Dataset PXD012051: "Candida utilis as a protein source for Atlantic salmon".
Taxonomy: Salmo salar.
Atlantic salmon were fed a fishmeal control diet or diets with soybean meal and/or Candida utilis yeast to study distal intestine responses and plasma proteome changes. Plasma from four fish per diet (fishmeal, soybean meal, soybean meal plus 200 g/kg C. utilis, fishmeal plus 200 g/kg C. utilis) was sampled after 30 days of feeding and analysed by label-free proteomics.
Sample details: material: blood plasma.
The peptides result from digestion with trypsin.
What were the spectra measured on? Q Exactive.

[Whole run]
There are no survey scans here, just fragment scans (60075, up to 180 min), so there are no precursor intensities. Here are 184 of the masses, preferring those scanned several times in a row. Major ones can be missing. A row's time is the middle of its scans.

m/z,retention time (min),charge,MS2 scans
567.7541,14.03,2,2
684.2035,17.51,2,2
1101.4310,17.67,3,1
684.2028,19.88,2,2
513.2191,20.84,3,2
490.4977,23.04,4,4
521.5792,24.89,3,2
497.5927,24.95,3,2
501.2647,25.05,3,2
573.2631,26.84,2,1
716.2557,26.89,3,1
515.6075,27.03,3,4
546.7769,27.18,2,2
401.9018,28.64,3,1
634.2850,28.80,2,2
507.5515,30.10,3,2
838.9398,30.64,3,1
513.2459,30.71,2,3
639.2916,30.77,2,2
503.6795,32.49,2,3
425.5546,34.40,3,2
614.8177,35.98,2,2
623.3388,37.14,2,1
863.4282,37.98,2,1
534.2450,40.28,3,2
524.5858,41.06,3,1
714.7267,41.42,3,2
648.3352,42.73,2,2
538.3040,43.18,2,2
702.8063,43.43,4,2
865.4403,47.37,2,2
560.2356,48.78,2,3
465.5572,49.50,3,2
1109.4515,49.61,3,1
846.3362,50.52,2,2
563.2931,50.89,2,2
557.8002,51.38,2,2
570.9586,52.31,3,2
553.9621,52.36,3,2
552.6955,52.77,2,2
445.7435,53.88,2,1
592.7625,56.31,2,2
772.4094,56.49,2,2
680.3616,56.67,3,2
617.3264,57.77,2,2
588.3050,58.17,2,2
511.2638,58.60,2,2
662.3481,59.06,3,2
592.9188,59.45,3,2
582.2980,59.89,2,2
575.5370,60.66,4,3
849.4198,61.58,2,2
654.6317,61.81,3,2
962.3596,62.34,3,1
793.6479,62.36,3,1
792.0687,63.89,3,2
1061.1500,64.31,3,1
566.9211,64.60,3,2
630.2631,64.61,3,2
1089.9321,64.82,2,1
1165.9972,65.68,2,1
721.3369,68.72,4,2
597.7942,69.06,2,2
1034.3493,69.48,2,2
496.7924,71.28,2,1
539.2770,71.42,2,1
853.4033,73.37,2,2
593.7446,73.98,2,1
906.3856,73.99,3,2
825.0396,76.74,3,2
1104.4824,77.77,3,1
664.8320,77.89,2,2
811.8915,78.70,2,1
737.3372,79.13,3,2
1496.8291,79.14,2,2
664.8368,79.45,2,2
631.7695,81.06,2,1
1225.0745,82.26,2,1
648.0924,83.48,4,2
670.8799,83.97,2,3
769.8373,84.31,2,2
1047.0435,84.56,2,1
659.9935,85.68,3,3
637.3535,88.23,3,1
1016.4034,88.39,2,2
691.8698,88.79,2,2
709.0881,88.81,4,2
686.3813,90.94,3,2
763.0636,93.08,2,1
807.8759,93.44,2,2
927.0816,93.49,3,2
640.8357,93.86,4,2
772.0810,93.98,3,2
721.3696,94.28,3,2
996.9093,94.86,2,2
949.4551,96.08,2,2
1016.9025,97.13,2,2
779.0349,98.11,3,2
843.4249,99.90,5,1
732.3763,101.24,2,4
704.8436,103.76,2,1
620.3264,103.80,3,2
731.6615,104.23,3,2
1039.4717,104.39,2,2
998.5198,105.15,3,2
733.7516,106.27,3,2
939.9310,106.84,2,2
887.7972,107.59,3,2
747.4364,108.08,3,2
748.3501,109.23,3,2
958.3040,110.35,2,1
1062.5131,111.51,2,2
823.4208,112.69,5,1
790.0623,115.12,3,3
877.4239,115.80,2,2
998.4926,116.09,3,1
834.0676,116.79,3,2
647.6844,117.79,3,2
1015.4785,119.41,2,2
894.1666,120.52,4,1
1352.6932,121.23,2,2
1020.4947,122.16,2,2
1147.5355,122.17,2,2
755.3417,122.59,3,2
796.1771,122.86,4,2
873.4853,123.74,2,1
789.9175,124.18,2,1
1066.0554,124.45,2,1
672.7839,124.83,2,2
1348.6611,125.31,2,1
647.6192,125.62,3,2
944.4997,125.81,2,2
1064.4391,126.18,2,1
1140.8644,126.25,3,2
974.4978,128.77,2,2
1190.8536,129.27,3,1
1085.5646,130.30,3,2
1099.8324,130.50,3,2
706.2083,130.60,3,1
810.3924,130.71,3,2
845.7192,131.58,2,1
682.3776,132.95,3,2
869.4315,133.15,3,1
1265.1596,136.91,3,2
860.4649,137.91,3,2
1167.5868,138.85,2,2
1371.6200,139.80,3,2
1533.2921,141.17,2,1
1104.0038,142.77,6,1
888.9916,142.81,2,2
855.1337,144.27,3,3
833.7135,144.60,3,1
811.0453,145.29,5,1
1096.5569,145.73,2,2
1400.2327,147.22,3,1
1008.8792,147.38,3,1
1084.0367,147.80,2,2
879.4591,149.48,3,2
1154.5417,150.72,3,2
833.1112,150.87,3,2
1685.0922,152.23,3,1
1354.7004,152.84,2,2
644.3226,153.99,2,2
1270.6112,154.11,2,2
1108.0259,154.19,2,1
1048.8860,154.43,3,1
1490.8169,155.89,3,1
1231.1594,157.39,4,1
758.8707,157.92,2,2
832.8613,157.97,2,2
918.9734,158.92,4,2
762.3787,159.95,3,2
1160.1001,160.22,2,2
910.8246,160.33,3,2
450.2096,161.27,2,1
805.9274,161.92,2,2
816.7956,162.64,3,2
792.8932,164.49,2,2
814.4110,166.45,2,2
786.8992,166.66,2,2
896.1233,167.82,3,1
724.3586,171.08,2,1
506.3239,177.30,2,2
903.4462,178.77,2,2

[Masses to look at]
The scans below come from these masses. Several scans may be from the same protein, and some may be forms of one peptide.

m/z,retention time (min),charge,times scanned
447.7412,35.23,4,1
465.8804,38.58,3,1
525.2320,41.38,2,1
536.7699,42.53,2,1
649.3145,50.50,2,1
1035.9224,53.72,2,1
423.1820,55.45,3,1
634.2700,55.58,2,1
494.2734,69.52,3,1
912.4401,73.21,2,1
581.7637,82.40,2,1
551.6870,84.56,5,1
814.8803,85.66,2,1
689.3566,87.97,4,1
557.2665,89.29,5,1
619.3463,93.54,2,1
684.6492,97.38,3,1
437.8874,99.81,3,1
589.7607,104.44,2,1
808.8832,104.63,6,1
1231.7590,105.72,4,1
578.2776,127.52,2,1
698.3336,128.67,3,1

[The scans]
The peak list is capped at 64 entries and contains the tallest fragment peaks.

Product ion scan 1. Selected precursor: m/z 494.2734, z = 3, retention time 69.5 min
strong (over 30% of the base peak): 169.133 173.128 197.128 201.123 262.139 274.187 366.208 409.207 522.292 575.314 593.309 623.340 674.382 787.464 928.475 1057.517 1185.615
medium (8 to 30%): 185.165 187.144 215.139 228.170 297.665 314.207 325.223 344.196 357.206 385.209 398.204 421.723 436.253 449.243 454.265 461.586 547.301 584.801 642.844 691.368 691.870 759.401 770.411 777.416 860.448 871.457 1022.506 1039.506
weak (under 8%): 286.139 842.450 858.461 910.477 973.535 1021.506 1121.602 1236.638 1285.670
Proposed sequence: VPVKEGTFTLFDK
Certainty: 0.99
Source protein: Hemopexin (hpxa, A0A1S3PQV6)
Explained peaks: 409.207 y3, 169.133 a2, 262.139 y2, 623.340 y5, 522.292 y4, 1057.517 y9, 928.475 y8, 197.128 b2, 593.309 y10^2+, 1185.615 y10, 1039.506 y9-18, 770.411 y6, 187.144 internal TL-28, 584.801 y10-17^2+, 691.870 y12^2+ iso1, 454.265 internal PVKE, 642.844 y11^2+, 215.139 internal TL, 228.170 internal VK, 691.368 y12^2+, 325.223 internal PVK, 871.457 y7

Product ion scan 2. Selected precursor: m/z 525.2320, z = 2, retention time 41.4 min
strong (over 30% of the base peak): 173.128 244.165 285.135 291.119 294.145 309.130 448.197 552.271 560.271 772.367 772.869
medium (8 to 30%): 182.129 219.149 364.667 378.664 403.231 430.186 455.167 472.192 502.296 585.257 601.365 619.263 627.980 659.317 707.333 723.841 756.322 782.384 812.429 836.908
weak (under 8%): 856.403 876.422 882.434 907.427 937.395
Proposed sequence: GNHYFHFQ
Certainty: 0.95
Source protein: Hemopexin (hpxa, A0A1S3PQV6)
Explained peaks: 294.145 y2, 291.119 b3-18, 309.130 b3, 448.197 internal HYF, 378.664 b6^2+, 455.167 b4-17, 472.192 b4, 619.263 b5, 756.322 b6, 585.257 internal HYFH

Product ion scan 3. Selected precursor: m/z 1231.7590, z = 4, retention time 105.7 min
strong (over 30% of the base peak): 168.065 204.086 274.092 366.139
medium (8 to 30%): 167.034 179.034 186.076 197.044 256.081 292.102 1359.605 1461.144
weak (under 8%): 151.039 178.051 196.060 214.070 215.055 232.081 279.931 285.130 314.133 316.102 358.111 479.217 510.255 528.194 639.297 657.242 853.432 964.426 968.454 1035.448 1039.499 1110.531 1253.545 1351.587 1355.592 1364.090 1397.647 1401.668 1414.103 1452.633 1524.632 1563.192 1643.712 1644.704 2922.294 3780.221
Proposed sequence: GHHFLEQDAGN[Glycan:HexNAc4Hex5NeuAc2]DTWAADTIESEFK via the M+1 peak
Certainty: 0.90
Source protein: Hemopexin (hpxa, A0A1S3PQV6)
Explained peaks: 274.092 ox NeuAc-H2O, 204.086 ox HexNAc, 168.065 ox HexNAc-2H2O, 366.139 ox HexHexNAc, 292.102 ox NeuAc, 186.076 ox HexNAc-H2O, 1461.144 Y1^2+, 1359.605 Y0^2+, 1397.647 y12, 853.432 y7, 1039.499 y9, 639.297 y5, 1253.545 y22-18^2+, 510.255 y4, 1110.531 y10, 1643.712 Y3^2+, 1035.448 b9, 964.426 b8, 528.194 ox Hex2HexNAc, 968.454 y8, 657.242 ox HexHexNAcNeuAc, 314.133 b3-18, 479.217 b4

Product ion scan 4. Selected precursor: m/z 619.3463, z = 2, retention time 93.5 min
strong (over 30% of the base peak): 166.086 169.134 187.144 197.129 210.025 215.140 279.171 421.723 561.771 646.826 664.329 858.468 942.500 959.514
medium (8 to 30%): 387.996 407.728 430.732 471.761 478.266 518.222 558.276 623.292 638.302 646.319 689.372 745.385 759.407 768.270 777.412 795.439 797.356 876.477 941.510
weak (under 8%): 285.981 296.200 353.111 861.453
Relative to scan 1, the neutral mass is about 243.12 Da lighter. Shared peaks include scan 1's b2. Shifted by that mass: that scan's y3 to 166.086 (y1 here), y4 to 279.171 (y2 here), y10 to 942.500 (y8 here).
Proposed sequence: VPVKEGTFTLF
Certainty: 0.99
Source protein: Hemopexin (hpxa, A0A1S3PQV6)
Explained peaks: 197.129 b2, 166.086 y1, 169.134 a2, 959.514 b9, 279.171 y2, 942.500 y8, 858.468 b8, 941.510 b9-18, 296.200 b3

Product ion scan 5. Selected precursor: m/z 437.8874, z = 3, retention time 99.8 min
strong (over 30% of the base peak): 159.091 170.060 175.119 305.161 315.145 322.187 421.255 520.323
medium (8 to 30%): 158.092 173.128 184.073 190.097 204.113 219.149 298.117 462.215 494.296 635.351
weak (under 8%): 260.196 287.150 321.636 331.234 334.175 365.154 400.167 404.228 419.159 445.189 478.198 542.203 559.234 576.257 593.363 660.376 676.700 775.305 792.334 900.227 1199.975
Proposed sequence: WQFNTDVVFR
Certainty: 0.99
Source protein: Biotinidase (LOC106570600, A0A1S3M651)
Explained peaks: 421.255 y3, 322.187 y2, 520.323 y4, 175.119 y1, 159.091 imm W, 315.145 b2, 305.161 y2-17, 298.117 b2-17, 635.351 y5, 158.092 y1-17, 462.215 b3, 287.150 a2, 404.228 y3-17, 445.189 b3-17, 792.334 b6, 559.234 b4-17, 576.257 b4, 775.305 b6-17

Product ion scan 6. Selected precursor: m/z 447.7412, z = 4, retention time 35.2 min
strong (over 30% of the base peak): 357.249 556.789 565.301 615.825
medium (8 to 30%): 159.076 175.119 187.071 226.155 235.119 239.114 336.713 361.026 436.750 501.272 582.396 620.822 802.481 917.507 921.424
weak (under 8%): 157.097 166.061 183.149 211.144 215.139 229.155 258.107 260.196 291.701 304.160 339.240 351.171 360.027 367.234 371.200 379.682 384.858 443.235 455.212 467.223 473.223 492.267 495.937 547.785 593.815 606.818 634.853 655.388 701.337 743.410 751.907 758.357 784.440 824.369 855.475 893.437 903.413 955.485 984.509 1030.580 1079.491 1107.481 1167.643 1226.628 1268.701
Proposed sequence: VGEPHTHLDGYPKPLK
Certainty: 0.99
Source protein: Hemopexin (hpxa, A0A1S3PQV6)
Explained peaks: 357.249 y3, 582.396 y5, 802.481 y7, 917.507 y8, 157.097 b2, 758.357 b7, 701.337 internal PHTHLD, 751.907 y13^2+, 473.223 internal PHTH, 339.240 y3-18, 379.682 b7^2+, 291.701 y5^2+, 634.853 y11^2+, 260.196 y2, 1167.643 y10, 443.235 prec-18^4+, 467.223 internal THLD, 1268.701 y11

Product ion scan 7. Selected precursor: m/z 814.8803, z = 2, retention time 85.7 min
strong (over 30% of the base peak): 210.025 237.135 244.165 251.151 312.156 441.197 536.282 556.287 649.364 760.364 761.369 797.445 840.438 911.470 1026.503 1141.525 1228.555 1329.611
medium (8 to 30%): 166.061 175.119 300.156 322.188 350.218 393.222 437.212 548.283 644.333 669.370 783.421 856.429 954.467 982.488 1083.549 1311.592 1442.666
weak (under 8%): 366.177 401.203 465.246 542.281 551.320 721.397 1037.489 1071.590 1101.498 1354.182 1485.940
Proposed sequence: DAITSDDAGNIYAFR
Certainty: 0.99
Source protein: Hemopexin (hpxa, A0A1S3PQV6)
Explained peaks: 911.470 y8, 1329.611 y12, 840.438 y7, 556.287 y4, 1228.555 y11, 1026.503 y9, 1141.525 y10, 175.119 y1, 393.222 y3, 322.188 y2, 783.421 y6, 669.370 y5, 300.156 b3, 1442.666 y13, 1311.592 y12-18, 401.203 b4

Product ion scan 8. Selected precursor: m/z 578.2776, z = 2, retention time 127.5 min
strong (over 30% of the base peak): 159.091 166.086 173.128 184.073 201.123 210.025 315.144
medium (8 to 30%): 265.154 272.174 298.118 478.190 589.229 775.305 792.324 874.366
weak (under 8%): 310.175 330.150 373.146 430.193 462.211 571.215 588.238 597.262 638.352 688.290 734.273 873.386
Against scan 5, this peptide measures about 156.10 Da lighter. Shared peaks include that scan's b2, b3 and b6. Shifted by that mass: that scan's y2 to 166.086 (y1 here), y3 to 265.154 (y2 here).
Proposed sequence: WQFNTDVVF
Certainty: 0.99
Source protein: Biotinidase (LOC106570600, A0A1S3M651)
Explained peaks: 166.086 y1, 315.144 b2, 159.091 imm W, 265.154 y2, 298.118 b2-17, 478.190 internal FNTD, 792.324 b6, 775.305 b6-17, 874.366 b7-17, 462.211 b3, 873.386 b7-18, 430.193 internal NTDV

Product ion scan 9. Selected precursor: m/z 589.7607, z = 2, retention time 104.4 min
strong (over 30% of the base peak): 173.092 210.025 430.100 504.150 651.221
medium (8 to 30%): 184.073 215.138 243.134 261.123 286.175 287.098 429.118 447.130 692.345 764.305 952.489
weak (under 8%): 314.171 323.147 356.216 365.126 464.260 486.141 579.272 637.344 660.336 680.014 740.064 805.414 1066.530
Proposed sequence: TALELFGC[Carbamidomethyl]DH[Oxidation]
Certainty: 0.70
Source protein: Hemopexin (hpxa, A0A1S3PQV6), if the peptide is right
Explained peaks: 504.150 y4, 173.092 b2, 651.221 y5, 447.130 y3, 243.134 internal LE, 287.098 y2, 215.138 internal LE-28, 429.118 y3-18, 286.175 b3, 764.305 y6, 486.141 y4-18, 365.126 internal FGC[Carbamidomethyl], 356.216 internal LEL, 314.171 internal ALE

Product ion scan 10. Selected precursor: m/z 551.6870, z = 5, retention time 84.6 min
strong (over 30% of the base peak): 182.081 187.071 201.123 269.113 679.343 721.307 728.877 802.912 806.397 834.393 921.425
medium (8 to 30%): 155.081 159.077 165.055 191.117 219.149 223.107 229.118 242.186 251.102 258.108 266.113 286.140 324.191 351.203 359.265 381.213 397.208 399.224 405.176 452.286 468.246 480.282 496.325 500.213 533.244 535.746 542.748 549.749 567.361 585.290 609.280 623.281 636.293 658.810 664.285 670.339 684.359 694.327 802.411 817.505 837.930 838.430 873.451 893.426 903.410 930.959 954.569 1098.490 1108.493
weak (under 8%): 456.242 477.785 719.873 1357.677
Proposed sequence: EVLGVEGPIDAAFVC[Carbamidomethyl]QDHHIAHVIK
Certainty: 0.99
Source protein: Hemopexin (hpxa, A0A1S3PQV6)
Explained peaks: 679.343 y11^2+, 728.877 y12^2+, 201.123 a2, 802.912 y13^2+ iso1, 381.213 b4-18, 324.191 b3-18, 229.118 b2, 258.108 internal DAA, 802.411 y13^2+, 838.430 y14^2+ iso1, 567.361 y5, 399.224 b4, 837.930 y14^2+, 930.959 y16^2+, 817.505 y7, 954.569 y8, 286.140 internal GVE, 405.176 internal DAAF, 684.359 b7, 496.325 y4, 359.265 y3, 670.339 y11-18^2+, 480.282 b5-18, 873.451 y15^2+, 397.208 internal EGPI, 242.186 y2-18, 468.246 internal PIDAA, 1357.677 y11, 477.785 y8^2+, 719.873 y12-18^2+

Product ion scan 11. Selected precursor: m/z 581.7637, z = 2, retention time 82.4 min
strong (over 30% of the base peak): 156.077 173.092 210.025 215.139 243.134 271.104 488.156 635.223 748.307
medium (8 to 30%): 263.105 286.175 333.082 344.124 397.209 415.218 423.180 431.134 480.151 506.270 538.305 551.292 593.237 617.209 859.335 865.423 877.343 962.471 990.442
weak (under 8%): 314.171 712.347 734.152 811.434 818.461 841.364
Proposed sequence: TALELFGC[Carbamidomethyl]DH
Certainty: 0.99
Source protein: Hemopexin (hpxa, A0A1S3PQV6)
Explained peaks: 173.092 b2, 635.223 y5, 488.156 y4, 748.307 y6, 156.077 y1, 243.134 internal LE, 271.104 y2, 215.139 internal LE-28, 286.175 b3, 859.335 y7-18, 431.134 y3, 877.343 y7, 990.442 y8, 480.151 internal FGC[Carbamidomethyl]D, 397.209 b4-18, 415.218 b4, 617.209 y5-18, 314.171 internal ALE

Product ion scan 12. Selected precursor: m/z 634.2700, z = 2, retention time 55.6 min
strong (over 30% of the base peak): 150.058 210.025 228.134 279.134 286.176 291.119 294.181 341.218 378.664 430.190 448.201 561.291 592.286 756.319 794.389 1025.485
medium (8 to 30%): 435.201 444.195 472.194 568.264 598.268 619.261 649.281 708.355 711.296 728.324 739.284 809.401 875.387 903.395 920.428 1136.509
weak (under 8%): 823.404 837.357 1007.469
Relative to scan 2, the neutral mass is about 218.08 Da heavier. Shared peaks include that scan's b4, b5, b6 and b6^2+.
Proposed sequence: GNHYFHFQSM
Certainty: 0.99
Source protein: Hemopexin (hpxa, A0A1S3PQV6)
Explained peaks: 448.201 internal HYF, 291.119 b3-18, 378.664 b6^2+, 150.058 y1, 756.319 b6, 472.194 b4, 619.261 b5, 903.395 b7, 649.281 y5, 739.284 b6-17, 728.324 a6

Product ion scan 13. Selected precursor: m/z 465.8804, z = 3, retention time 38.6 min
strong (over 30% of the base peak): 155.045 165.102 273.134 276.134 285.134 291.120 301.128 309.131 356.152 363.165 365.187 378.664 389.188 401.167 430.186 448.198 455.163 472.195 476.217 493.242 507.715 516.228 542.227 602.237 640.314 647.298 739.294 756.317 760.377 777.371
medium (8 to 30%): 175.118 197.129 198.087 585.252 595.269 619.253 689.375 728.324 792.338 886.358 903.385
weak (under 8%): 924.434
Compared with scan 12, the neutral mass is about 128.09 Da heavier. Recurring here: scan 12's b4, b5, b6, b6^2+ and b7. Shifted by that mass: that scan's y5 to 777.371 (y6 here).
Proposed sequence: GNHYFHFQSMK
Certainty: 0.99
Source protein: Hemopexin (hpxa, A0A1S3PQV6)
Explained peaks: 640.314 y5, 365.187 y3, 291.120 b3-18, 285.134 internal FH, 476.217 y4-17, 378.664 b6^2+, 309.131 b3, 276.134 internal FQ, 448.198 internal HYF, 301.128 b5-18^2+, 363.165 internal FQS, 455.163 b4-17, 777.371 y6, 507.715 b8-17^2+, 389.188 y6^2+, 739.294 b6-17, 155.045 b2-17, 756.317 b6, 493.242 y4, 472.195 b4, 516.228 b8^2+, 602.237 b5-17, 619.253 b5, 903.385 b7, 585.252 internal HYFH, 728.324 a6, 595.269 internal YFHF, 886.358 b7-17, 924.434 y7

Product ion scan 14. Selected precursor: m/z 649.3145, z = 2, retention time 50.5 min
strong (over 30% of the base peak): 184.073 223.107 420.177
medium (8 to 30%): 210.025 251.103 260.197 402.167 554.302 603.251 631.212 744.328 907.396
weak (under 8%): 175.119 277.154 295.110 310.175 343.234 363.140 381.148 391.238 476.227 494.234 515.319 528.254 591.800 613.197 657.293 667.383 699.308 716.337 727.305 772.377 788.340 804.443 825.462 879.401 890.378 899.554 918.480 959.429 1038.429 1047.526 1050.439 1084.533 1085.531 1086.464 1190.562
Proposed sequence: SYENHLYMIK
Certainty: 0.99
Source protein: Hemopexin (hpxa, A0A1S3PQV6)
Explained peaks: 223.107 a2, 907.396 b7, 744.328 b6, 554.302 y4, 260.197 y2, 251.103 b2, 1038.429 b8, 667.383 y5, 381.148 internal ENH, 716.337 a6, 391.238 y3, 804.443 y6, 890.378 b7-17, 494.234 internal ENHL, 1047.526 y8, 879.401 a7, 528.254 internal NHLY, 727.305 b6-17, 918.480 y7, 363.140 internal ENH-18

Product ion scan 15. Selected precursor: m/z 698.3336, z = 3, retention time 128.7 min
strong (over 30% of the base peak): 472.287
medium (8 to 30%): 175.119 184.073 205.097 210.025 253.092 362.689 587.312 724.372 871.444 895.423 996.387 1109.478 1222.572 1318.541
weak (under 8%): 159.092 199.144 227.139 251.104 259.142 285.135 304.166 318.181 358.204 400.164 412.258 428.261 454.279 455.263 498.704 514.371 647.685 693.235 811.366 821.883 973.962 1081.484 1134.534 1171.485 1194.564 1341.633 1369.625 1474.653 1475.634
Proposed sequence: FGVFTC[Carbamidomethyl]FDILFHDPTVR, carrying a sodium ion in place of a proton (+21.982 Da) at an undetermined site
Certainty: 0.90
Source protein: Biotinidase (LOC106570600, A0A1S3M651)
Explained peaks: 472.287 y4, 996.387 b8, 175.119 y1, 362.689 y6^2+, 205.097 b2, 895.423 y14^2+, 724.372 y6, 587.312 y5, 1109.478 b9, 253.092 internal HD, 1222.572 b10, 871.444 y7, 1341.633 a11, 1194.564 a10, 1369.625 b11, 455.263 y4-17, 285.135 internal FH, 821.883 y13^2+, 454.279 y4-18, 304.166 b3, 1081.484 a9, 811.366 b13^2+, 400.164 internal FHD, 358.204 y3-17

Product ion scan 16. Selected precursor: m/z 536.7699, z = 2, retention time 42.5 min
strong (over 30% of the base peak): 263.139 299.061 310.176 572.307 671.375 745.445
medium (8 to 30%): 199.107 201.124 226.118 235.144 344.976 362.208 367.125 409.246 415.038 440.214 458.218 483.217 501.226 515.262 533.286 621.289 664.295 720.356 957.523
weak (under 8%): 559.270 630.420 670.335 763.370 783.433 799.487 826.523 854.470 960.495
Proposed sequence: [Carbamyl]-DDKVYVYK
Certainty: 0.70
Could also be: DDK[Carbamyl]VYVYK, 0.05
Source protein: Hemopexin (hpxa, A0A1S3PQV6), if the peptide is right
Explained peaks under the best match: 310.176 y2, 572.307 y4, 671.375 y5, 409.246 y3, 483.217 b4-18, 362.208 internal VYV, 501.226 b4, 664.295 b5, 763.370 b6

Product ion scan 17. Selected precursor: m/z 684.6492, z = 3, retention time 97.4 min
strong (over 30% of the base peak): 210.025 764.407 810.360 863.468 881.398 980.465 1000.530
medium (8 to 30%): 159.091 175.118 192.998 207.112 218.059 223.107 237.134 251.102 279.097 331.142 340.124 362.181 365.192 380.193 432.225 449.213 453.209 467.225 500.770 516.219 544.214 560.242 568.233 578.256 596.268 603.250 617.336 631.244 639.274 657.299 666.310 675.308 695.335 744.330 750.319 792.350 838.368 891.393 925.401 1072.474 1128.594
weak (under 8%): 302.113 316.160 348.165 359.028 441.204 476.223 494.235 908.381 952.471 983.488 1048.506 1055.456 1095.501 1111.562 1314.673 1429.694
Proposed sequence: ELHSEVDAVFSYENHLY
Certainty: 0.99
Source protein: Hemopexin (hpxa, A0A1S3PQV6)
Explained peaks: 881.398 b8, 810.360 b7, 980.465 b9, 925.401 y7, 380.193 b3, 251.102 internal SY, 792.350 b7-18, 838.368 y6, 578.256 b5-18, 657.299 y5-18, 596.268 b5, 432.225 y3, 695.335 b6, 1072.474 y8, 675.308 y5, 223.107 internal SY-28, 362.181 b3-18, 544.214 internal YENH, 365.192 internal NHL, 449.213 b4-18, 453.209 internal HSEV, 467.225 b4, 908.381 y7-17, 494.235 internal ENHL, 952.471 a9, 441.204 b8^2+, 1055.456 y8-17

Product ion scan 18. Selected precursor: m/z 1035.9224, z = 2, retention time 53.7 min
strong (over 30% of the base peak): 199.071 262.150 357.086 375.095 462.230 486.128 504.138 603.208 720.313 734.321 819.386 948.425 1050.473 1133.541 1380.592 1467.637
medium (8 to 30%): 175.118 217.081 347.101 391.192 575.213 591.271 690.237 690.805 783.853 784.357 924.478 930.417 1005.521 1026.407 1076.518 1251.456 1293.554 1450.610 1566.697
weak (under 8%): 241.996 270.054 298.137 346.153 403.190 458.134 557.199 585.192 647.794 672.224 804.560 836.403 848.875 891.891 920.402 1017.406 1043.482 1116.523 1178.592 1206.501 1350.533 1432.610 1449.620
Proposed sequence: C[Carbamidomethyl]LGSEGSSC[Carbamidomethyl]GQEVEEAESR
Certainty: 0.99
Source protein: Biotinidase (LOC106570600, A0A1S3M651)
Explained peaks: 948.425 y8, 262.150 y2, 720.313 y6, 819.386 y7, 462.230 y4, 591.271 y5, 175.118 y1, 391.192 y3, 930.417 y8-18

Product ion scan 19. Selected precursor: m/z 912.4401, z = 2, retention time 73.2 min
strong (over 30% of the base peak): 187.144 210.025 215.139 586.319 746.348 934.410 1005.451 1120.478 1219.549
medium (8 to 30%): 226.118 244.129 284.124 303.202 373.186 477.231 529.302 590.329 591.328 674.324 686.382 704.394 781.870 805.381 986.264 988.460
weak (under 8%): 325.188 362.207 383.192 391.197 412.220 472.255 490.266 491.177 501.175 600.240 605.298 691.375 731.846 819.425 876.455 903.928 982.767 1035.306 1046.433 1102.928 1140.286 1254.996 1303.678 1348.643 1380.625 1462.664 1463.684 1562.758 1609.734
Proposed sequence: TLFDKVDAGMC[Carbamidomethyl]GPEGVK
Certainty: 0.99
Source protein: Hemopexin (hpxa, A0A1S3PQV6)
Explained peaks: 1120.478 y11, 187.144 a2, 215.139 b2, 1219.549 y12, 1005.451 y10, 934.410 y9, 586.319 y6, 746.348 y7, 704.394 b6, 303.202 y3, 529.302 y5, 674.324 y13^2+, 244.129 internal DK, 805.381 y15^2+, 686.382 b6-18, 284.124 internal GPE, 477.231 b4, 391.197 internal FDK, 1462.664 y14, 490.266 internal FDKV, 731.846 y14^2+, 383.192 internal PEGV, 819.425 b7, 1609.734 y15, 903.928 prec-17^2+, 362.207 b3

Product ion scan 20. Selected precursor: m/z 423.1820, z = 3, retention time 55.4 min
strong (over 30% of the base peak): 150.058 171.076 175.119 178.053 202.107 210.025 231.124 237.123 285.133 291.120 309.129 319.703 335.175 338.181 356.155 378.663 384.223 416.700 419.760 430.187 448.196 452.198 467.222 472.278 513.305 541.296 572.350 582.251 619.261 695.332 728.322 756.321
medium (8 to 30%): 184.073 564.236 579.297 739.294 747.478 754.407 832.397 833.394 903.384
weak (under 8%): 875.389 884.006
The same neutral mass as scan 12, in a different charge state and at about the same time. Shared peaks include that scan's b5, b6, b6^2+, b7 and y1.
Proposed sequence: GNHYFHFQSM
Certainty: 0.99
Source protein: Hemopexin (hpxa, A0A1S3PQV6)
Explained peaks: 378.663 b6^2+, 150.058 y1, 452.198 b7^2+, 291.120 b3-18, 756.321 b6, 448.196 internal HYF, 309.129 b3, 728.322 a6, 619.261 b5, 739.294 b6-17, 903.384 b7, 875.389 a7

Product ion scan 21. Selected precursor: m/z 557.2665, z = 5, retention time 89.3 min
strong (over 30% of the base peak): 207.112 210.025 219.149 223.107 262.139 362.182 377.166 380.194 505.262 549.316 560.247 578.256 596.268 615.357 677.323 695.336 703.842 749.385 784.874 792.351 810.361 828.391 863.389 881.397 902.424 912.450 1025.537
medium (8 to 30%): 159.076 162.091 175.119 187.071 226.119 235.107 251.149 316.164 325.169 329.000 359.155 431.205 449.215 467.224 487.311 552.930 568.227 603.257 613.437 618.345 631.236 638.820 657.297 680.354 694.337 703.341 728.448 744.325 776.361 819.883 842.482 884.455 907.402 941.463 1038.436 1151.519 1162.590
Compared with scan 17, this peptide measures about 730.37 Da heavier. The peaks in common include scan 17's b3, b4, b5, b6, b7 and b8. Moved by the same mass: scan 17's y3 to 1162.590 (y9 here).
Proposed sequence: ELHSEVDAVFSYENHLYMIKDDK
Certainty: 0.99
Source protein: Hemopexin (hpxa, A0A1S3PQV6)
Explained peaks: 828.391 y13^2+, 262.139 y2, 578.256 b5-18, 881.397 b8, 207.112 internal FS-28, 810.361 b7, 912.450 y7, 792.351 b7-18, 377.166 y3, 784.874 y12^2+, 596.268 b5, 505.262 y4, 863.389 b8-18, 362.182 b3-18, 749.385 y6, 380.194 b3, 677.323 b6-18, 703.842 y11^2+ iso1, 695.336 b6, 1025.537 y8, 638.820 y10^2+, 618.345 y5, 694.337 y11-18^2+, 235.107 internal FS, 703.341 y11^2+, 449.215 b4-18, 187.071 internal DA, 251.149 internal LH, 819.883 y13-17^2+, 467.224 b4, 359.155 y3-18, 776.361 y12-17^2+, 159.076 internal DA-28, 1162.590 y9

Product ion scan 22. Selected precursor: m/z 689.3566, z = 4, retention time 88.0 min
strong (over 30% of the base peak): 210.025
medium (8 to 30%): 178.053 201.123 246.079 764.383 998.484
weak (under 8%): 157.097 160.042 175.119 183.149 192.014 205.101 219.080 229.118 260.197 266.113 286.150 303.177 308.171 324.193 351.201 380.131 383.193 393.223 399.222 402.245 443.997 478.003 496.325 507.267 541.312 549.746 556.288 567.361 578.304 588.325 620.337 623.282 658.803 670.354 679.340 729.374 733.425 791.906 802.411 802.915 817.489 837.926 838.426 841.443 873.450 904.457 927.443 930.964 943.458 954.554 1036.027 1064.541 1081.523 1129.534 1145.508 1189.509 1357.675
The same neutral mass as scan 10, in a different charge state, but 3 min later. Shared peaks include that scan's y7, y8, y11, y11^2+, y13^2+, y14^2+, y15^2+ and y16^2+.
Proposed sequence: EVLGVEGPIDAAFVC[Carbamidomethyl]QDHHIAHVIK
Certainty: 0.90
Source protein: Hemopexin (hpxa, A0A1S3PQV6)
Explained peaks: 201.123 a2, 930.964 y16^2+, 802.915 y13^2+ iso1, 229.118 b2, 802.411 y13^2+, 324.193 b3-18, 838.426 y14^2+ iso1, 260.197 y2, 679.340 y11^2+, 873.450 y15^2+, 837.926 y14^2+, 954.554 y8, 1064.541 y19^2+, 567.361 y5, 399.222 b4, 817.489 y7, 1036.027 y18^2+, 1357.675 y11, 496.325 y4

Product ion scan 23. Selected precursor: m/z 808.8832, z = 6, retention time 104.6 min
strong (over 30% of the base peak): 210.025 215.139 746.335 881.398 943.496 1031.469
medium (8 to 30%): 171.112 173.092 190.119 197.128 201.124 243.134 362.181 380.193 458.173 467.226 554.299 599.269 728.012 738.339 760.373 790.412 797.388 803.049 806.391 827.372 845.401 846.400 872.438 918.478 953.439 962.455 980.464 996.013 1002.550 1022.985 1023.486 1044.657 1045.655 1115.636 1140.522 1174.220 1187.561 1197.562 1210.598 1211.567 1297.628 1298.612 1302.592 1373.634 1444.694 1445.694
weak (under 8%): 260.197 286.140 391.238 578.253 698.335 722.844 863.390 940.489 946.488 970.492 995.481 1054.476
Proposed sequence: LTGGWEDEEEESHFC[Carbamidomethyl]TLLESLGASNVFQDPGEVRSLWAQLRR
Certainty: 0.35
Explained peaks: 943.496 y25^3+, 215.139 b2, 197.128 b2-18

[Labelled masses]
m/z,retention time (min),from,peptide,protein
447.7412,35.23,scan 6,VGEPHTHLDGYPKPLK,hpxa
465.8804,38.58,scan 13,GNHYFHFQSMK,hpxa
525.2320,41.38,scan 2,GNHYFHFQ,hpxa
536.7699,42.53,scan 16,[Carbamyl]-DDKVYVYK (uncertain),"hpxa, if the peptide is right"
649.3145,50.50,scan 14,SYENHLYMIK,hpxa
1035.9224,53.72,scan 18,C[Carbamidomethyl]LGSEGSSC[Carbamidomethyl]GQEVEEAESR,Biotinidase (A0A1S3M651)
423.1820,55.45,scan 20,GNHYFHFQSM,hpxa
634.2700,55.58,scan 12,GNHYFHFQSM,hpxa
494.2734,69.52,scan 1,VPVKEGTFTLFDK,hpxa
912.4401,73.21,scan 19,TLFDKVDAGMC[Carbamidomethyl]GPEGVK,hpxa
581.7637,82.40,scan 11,TALELFGC[Carbamidomethyl]DH,hpxa
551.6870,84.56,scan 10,EVLGVEGPIDAAFVC[Carbamidomethyl]QDHHIAHVIK,hpxa
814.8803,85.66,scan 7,DAITSDDAGNIYAFR,hpxa
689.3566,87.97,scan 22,EVLGVEGPIDAAFVC[Carbamidomethyl]QDHHIAHVIK,hpxa
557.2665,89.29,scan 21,ELHSEVDAVFSYENHLYMIKDDK,hpxa
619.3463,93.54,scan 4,VPVKEGTFTLF,hpxa
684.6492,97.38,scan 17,ELHSEVDAVFSYENHLY,hpxa
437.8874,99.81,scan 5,WQFNTDVVFR,Biotinidase (A0A1S3M651)
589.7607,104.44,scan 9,TALELFGC[Carbamidomethyl]DH[Oxidation] (uncertain),"hpxa, if the peptide is right"
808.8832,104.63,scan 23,LTGGWEDEEEESHFC[Carbamidomethyl]TLLESLGASNVFQDPGEVRSLWAQLRR (only a guess),-
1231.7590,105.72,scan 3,GHHFLEQDAGN[Glycan:HexNAc4Hex5NeuAc2]DTWAADTIESEFK via the M+1 peak,hpxa
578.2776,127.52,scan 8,WQFNTDVVF,Biotinidase (A0A1S3M651)
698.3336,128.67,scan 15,FGVFTC[Carbamidomethyl]FDILFHDPTVR with a sodium ion in place of a proton (+21.982 Da); the site is not settled,Biotinidase (A0A1S3M651)

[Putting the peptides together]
- Scans 1, 2, 3, 4, 6, 7, 10, 11, 12, 13, 14, 17, 19, 20, 21 and 22: 14 peptides of Hemopexin (hpxa, A0A1S3PQV6). These scans cover residues 265-326, 332-372, 387-411, 415-425 and 439-448 of its 448 residues. Scans 9 and 16 may belong here too.
- Scans 5, 8, 15 and 18: 4 peptides of Biotinidase (LOC106570600, A0A1S3M651). These scans cover residues 172-181, 220-236 and 531-549 of its 612 residues.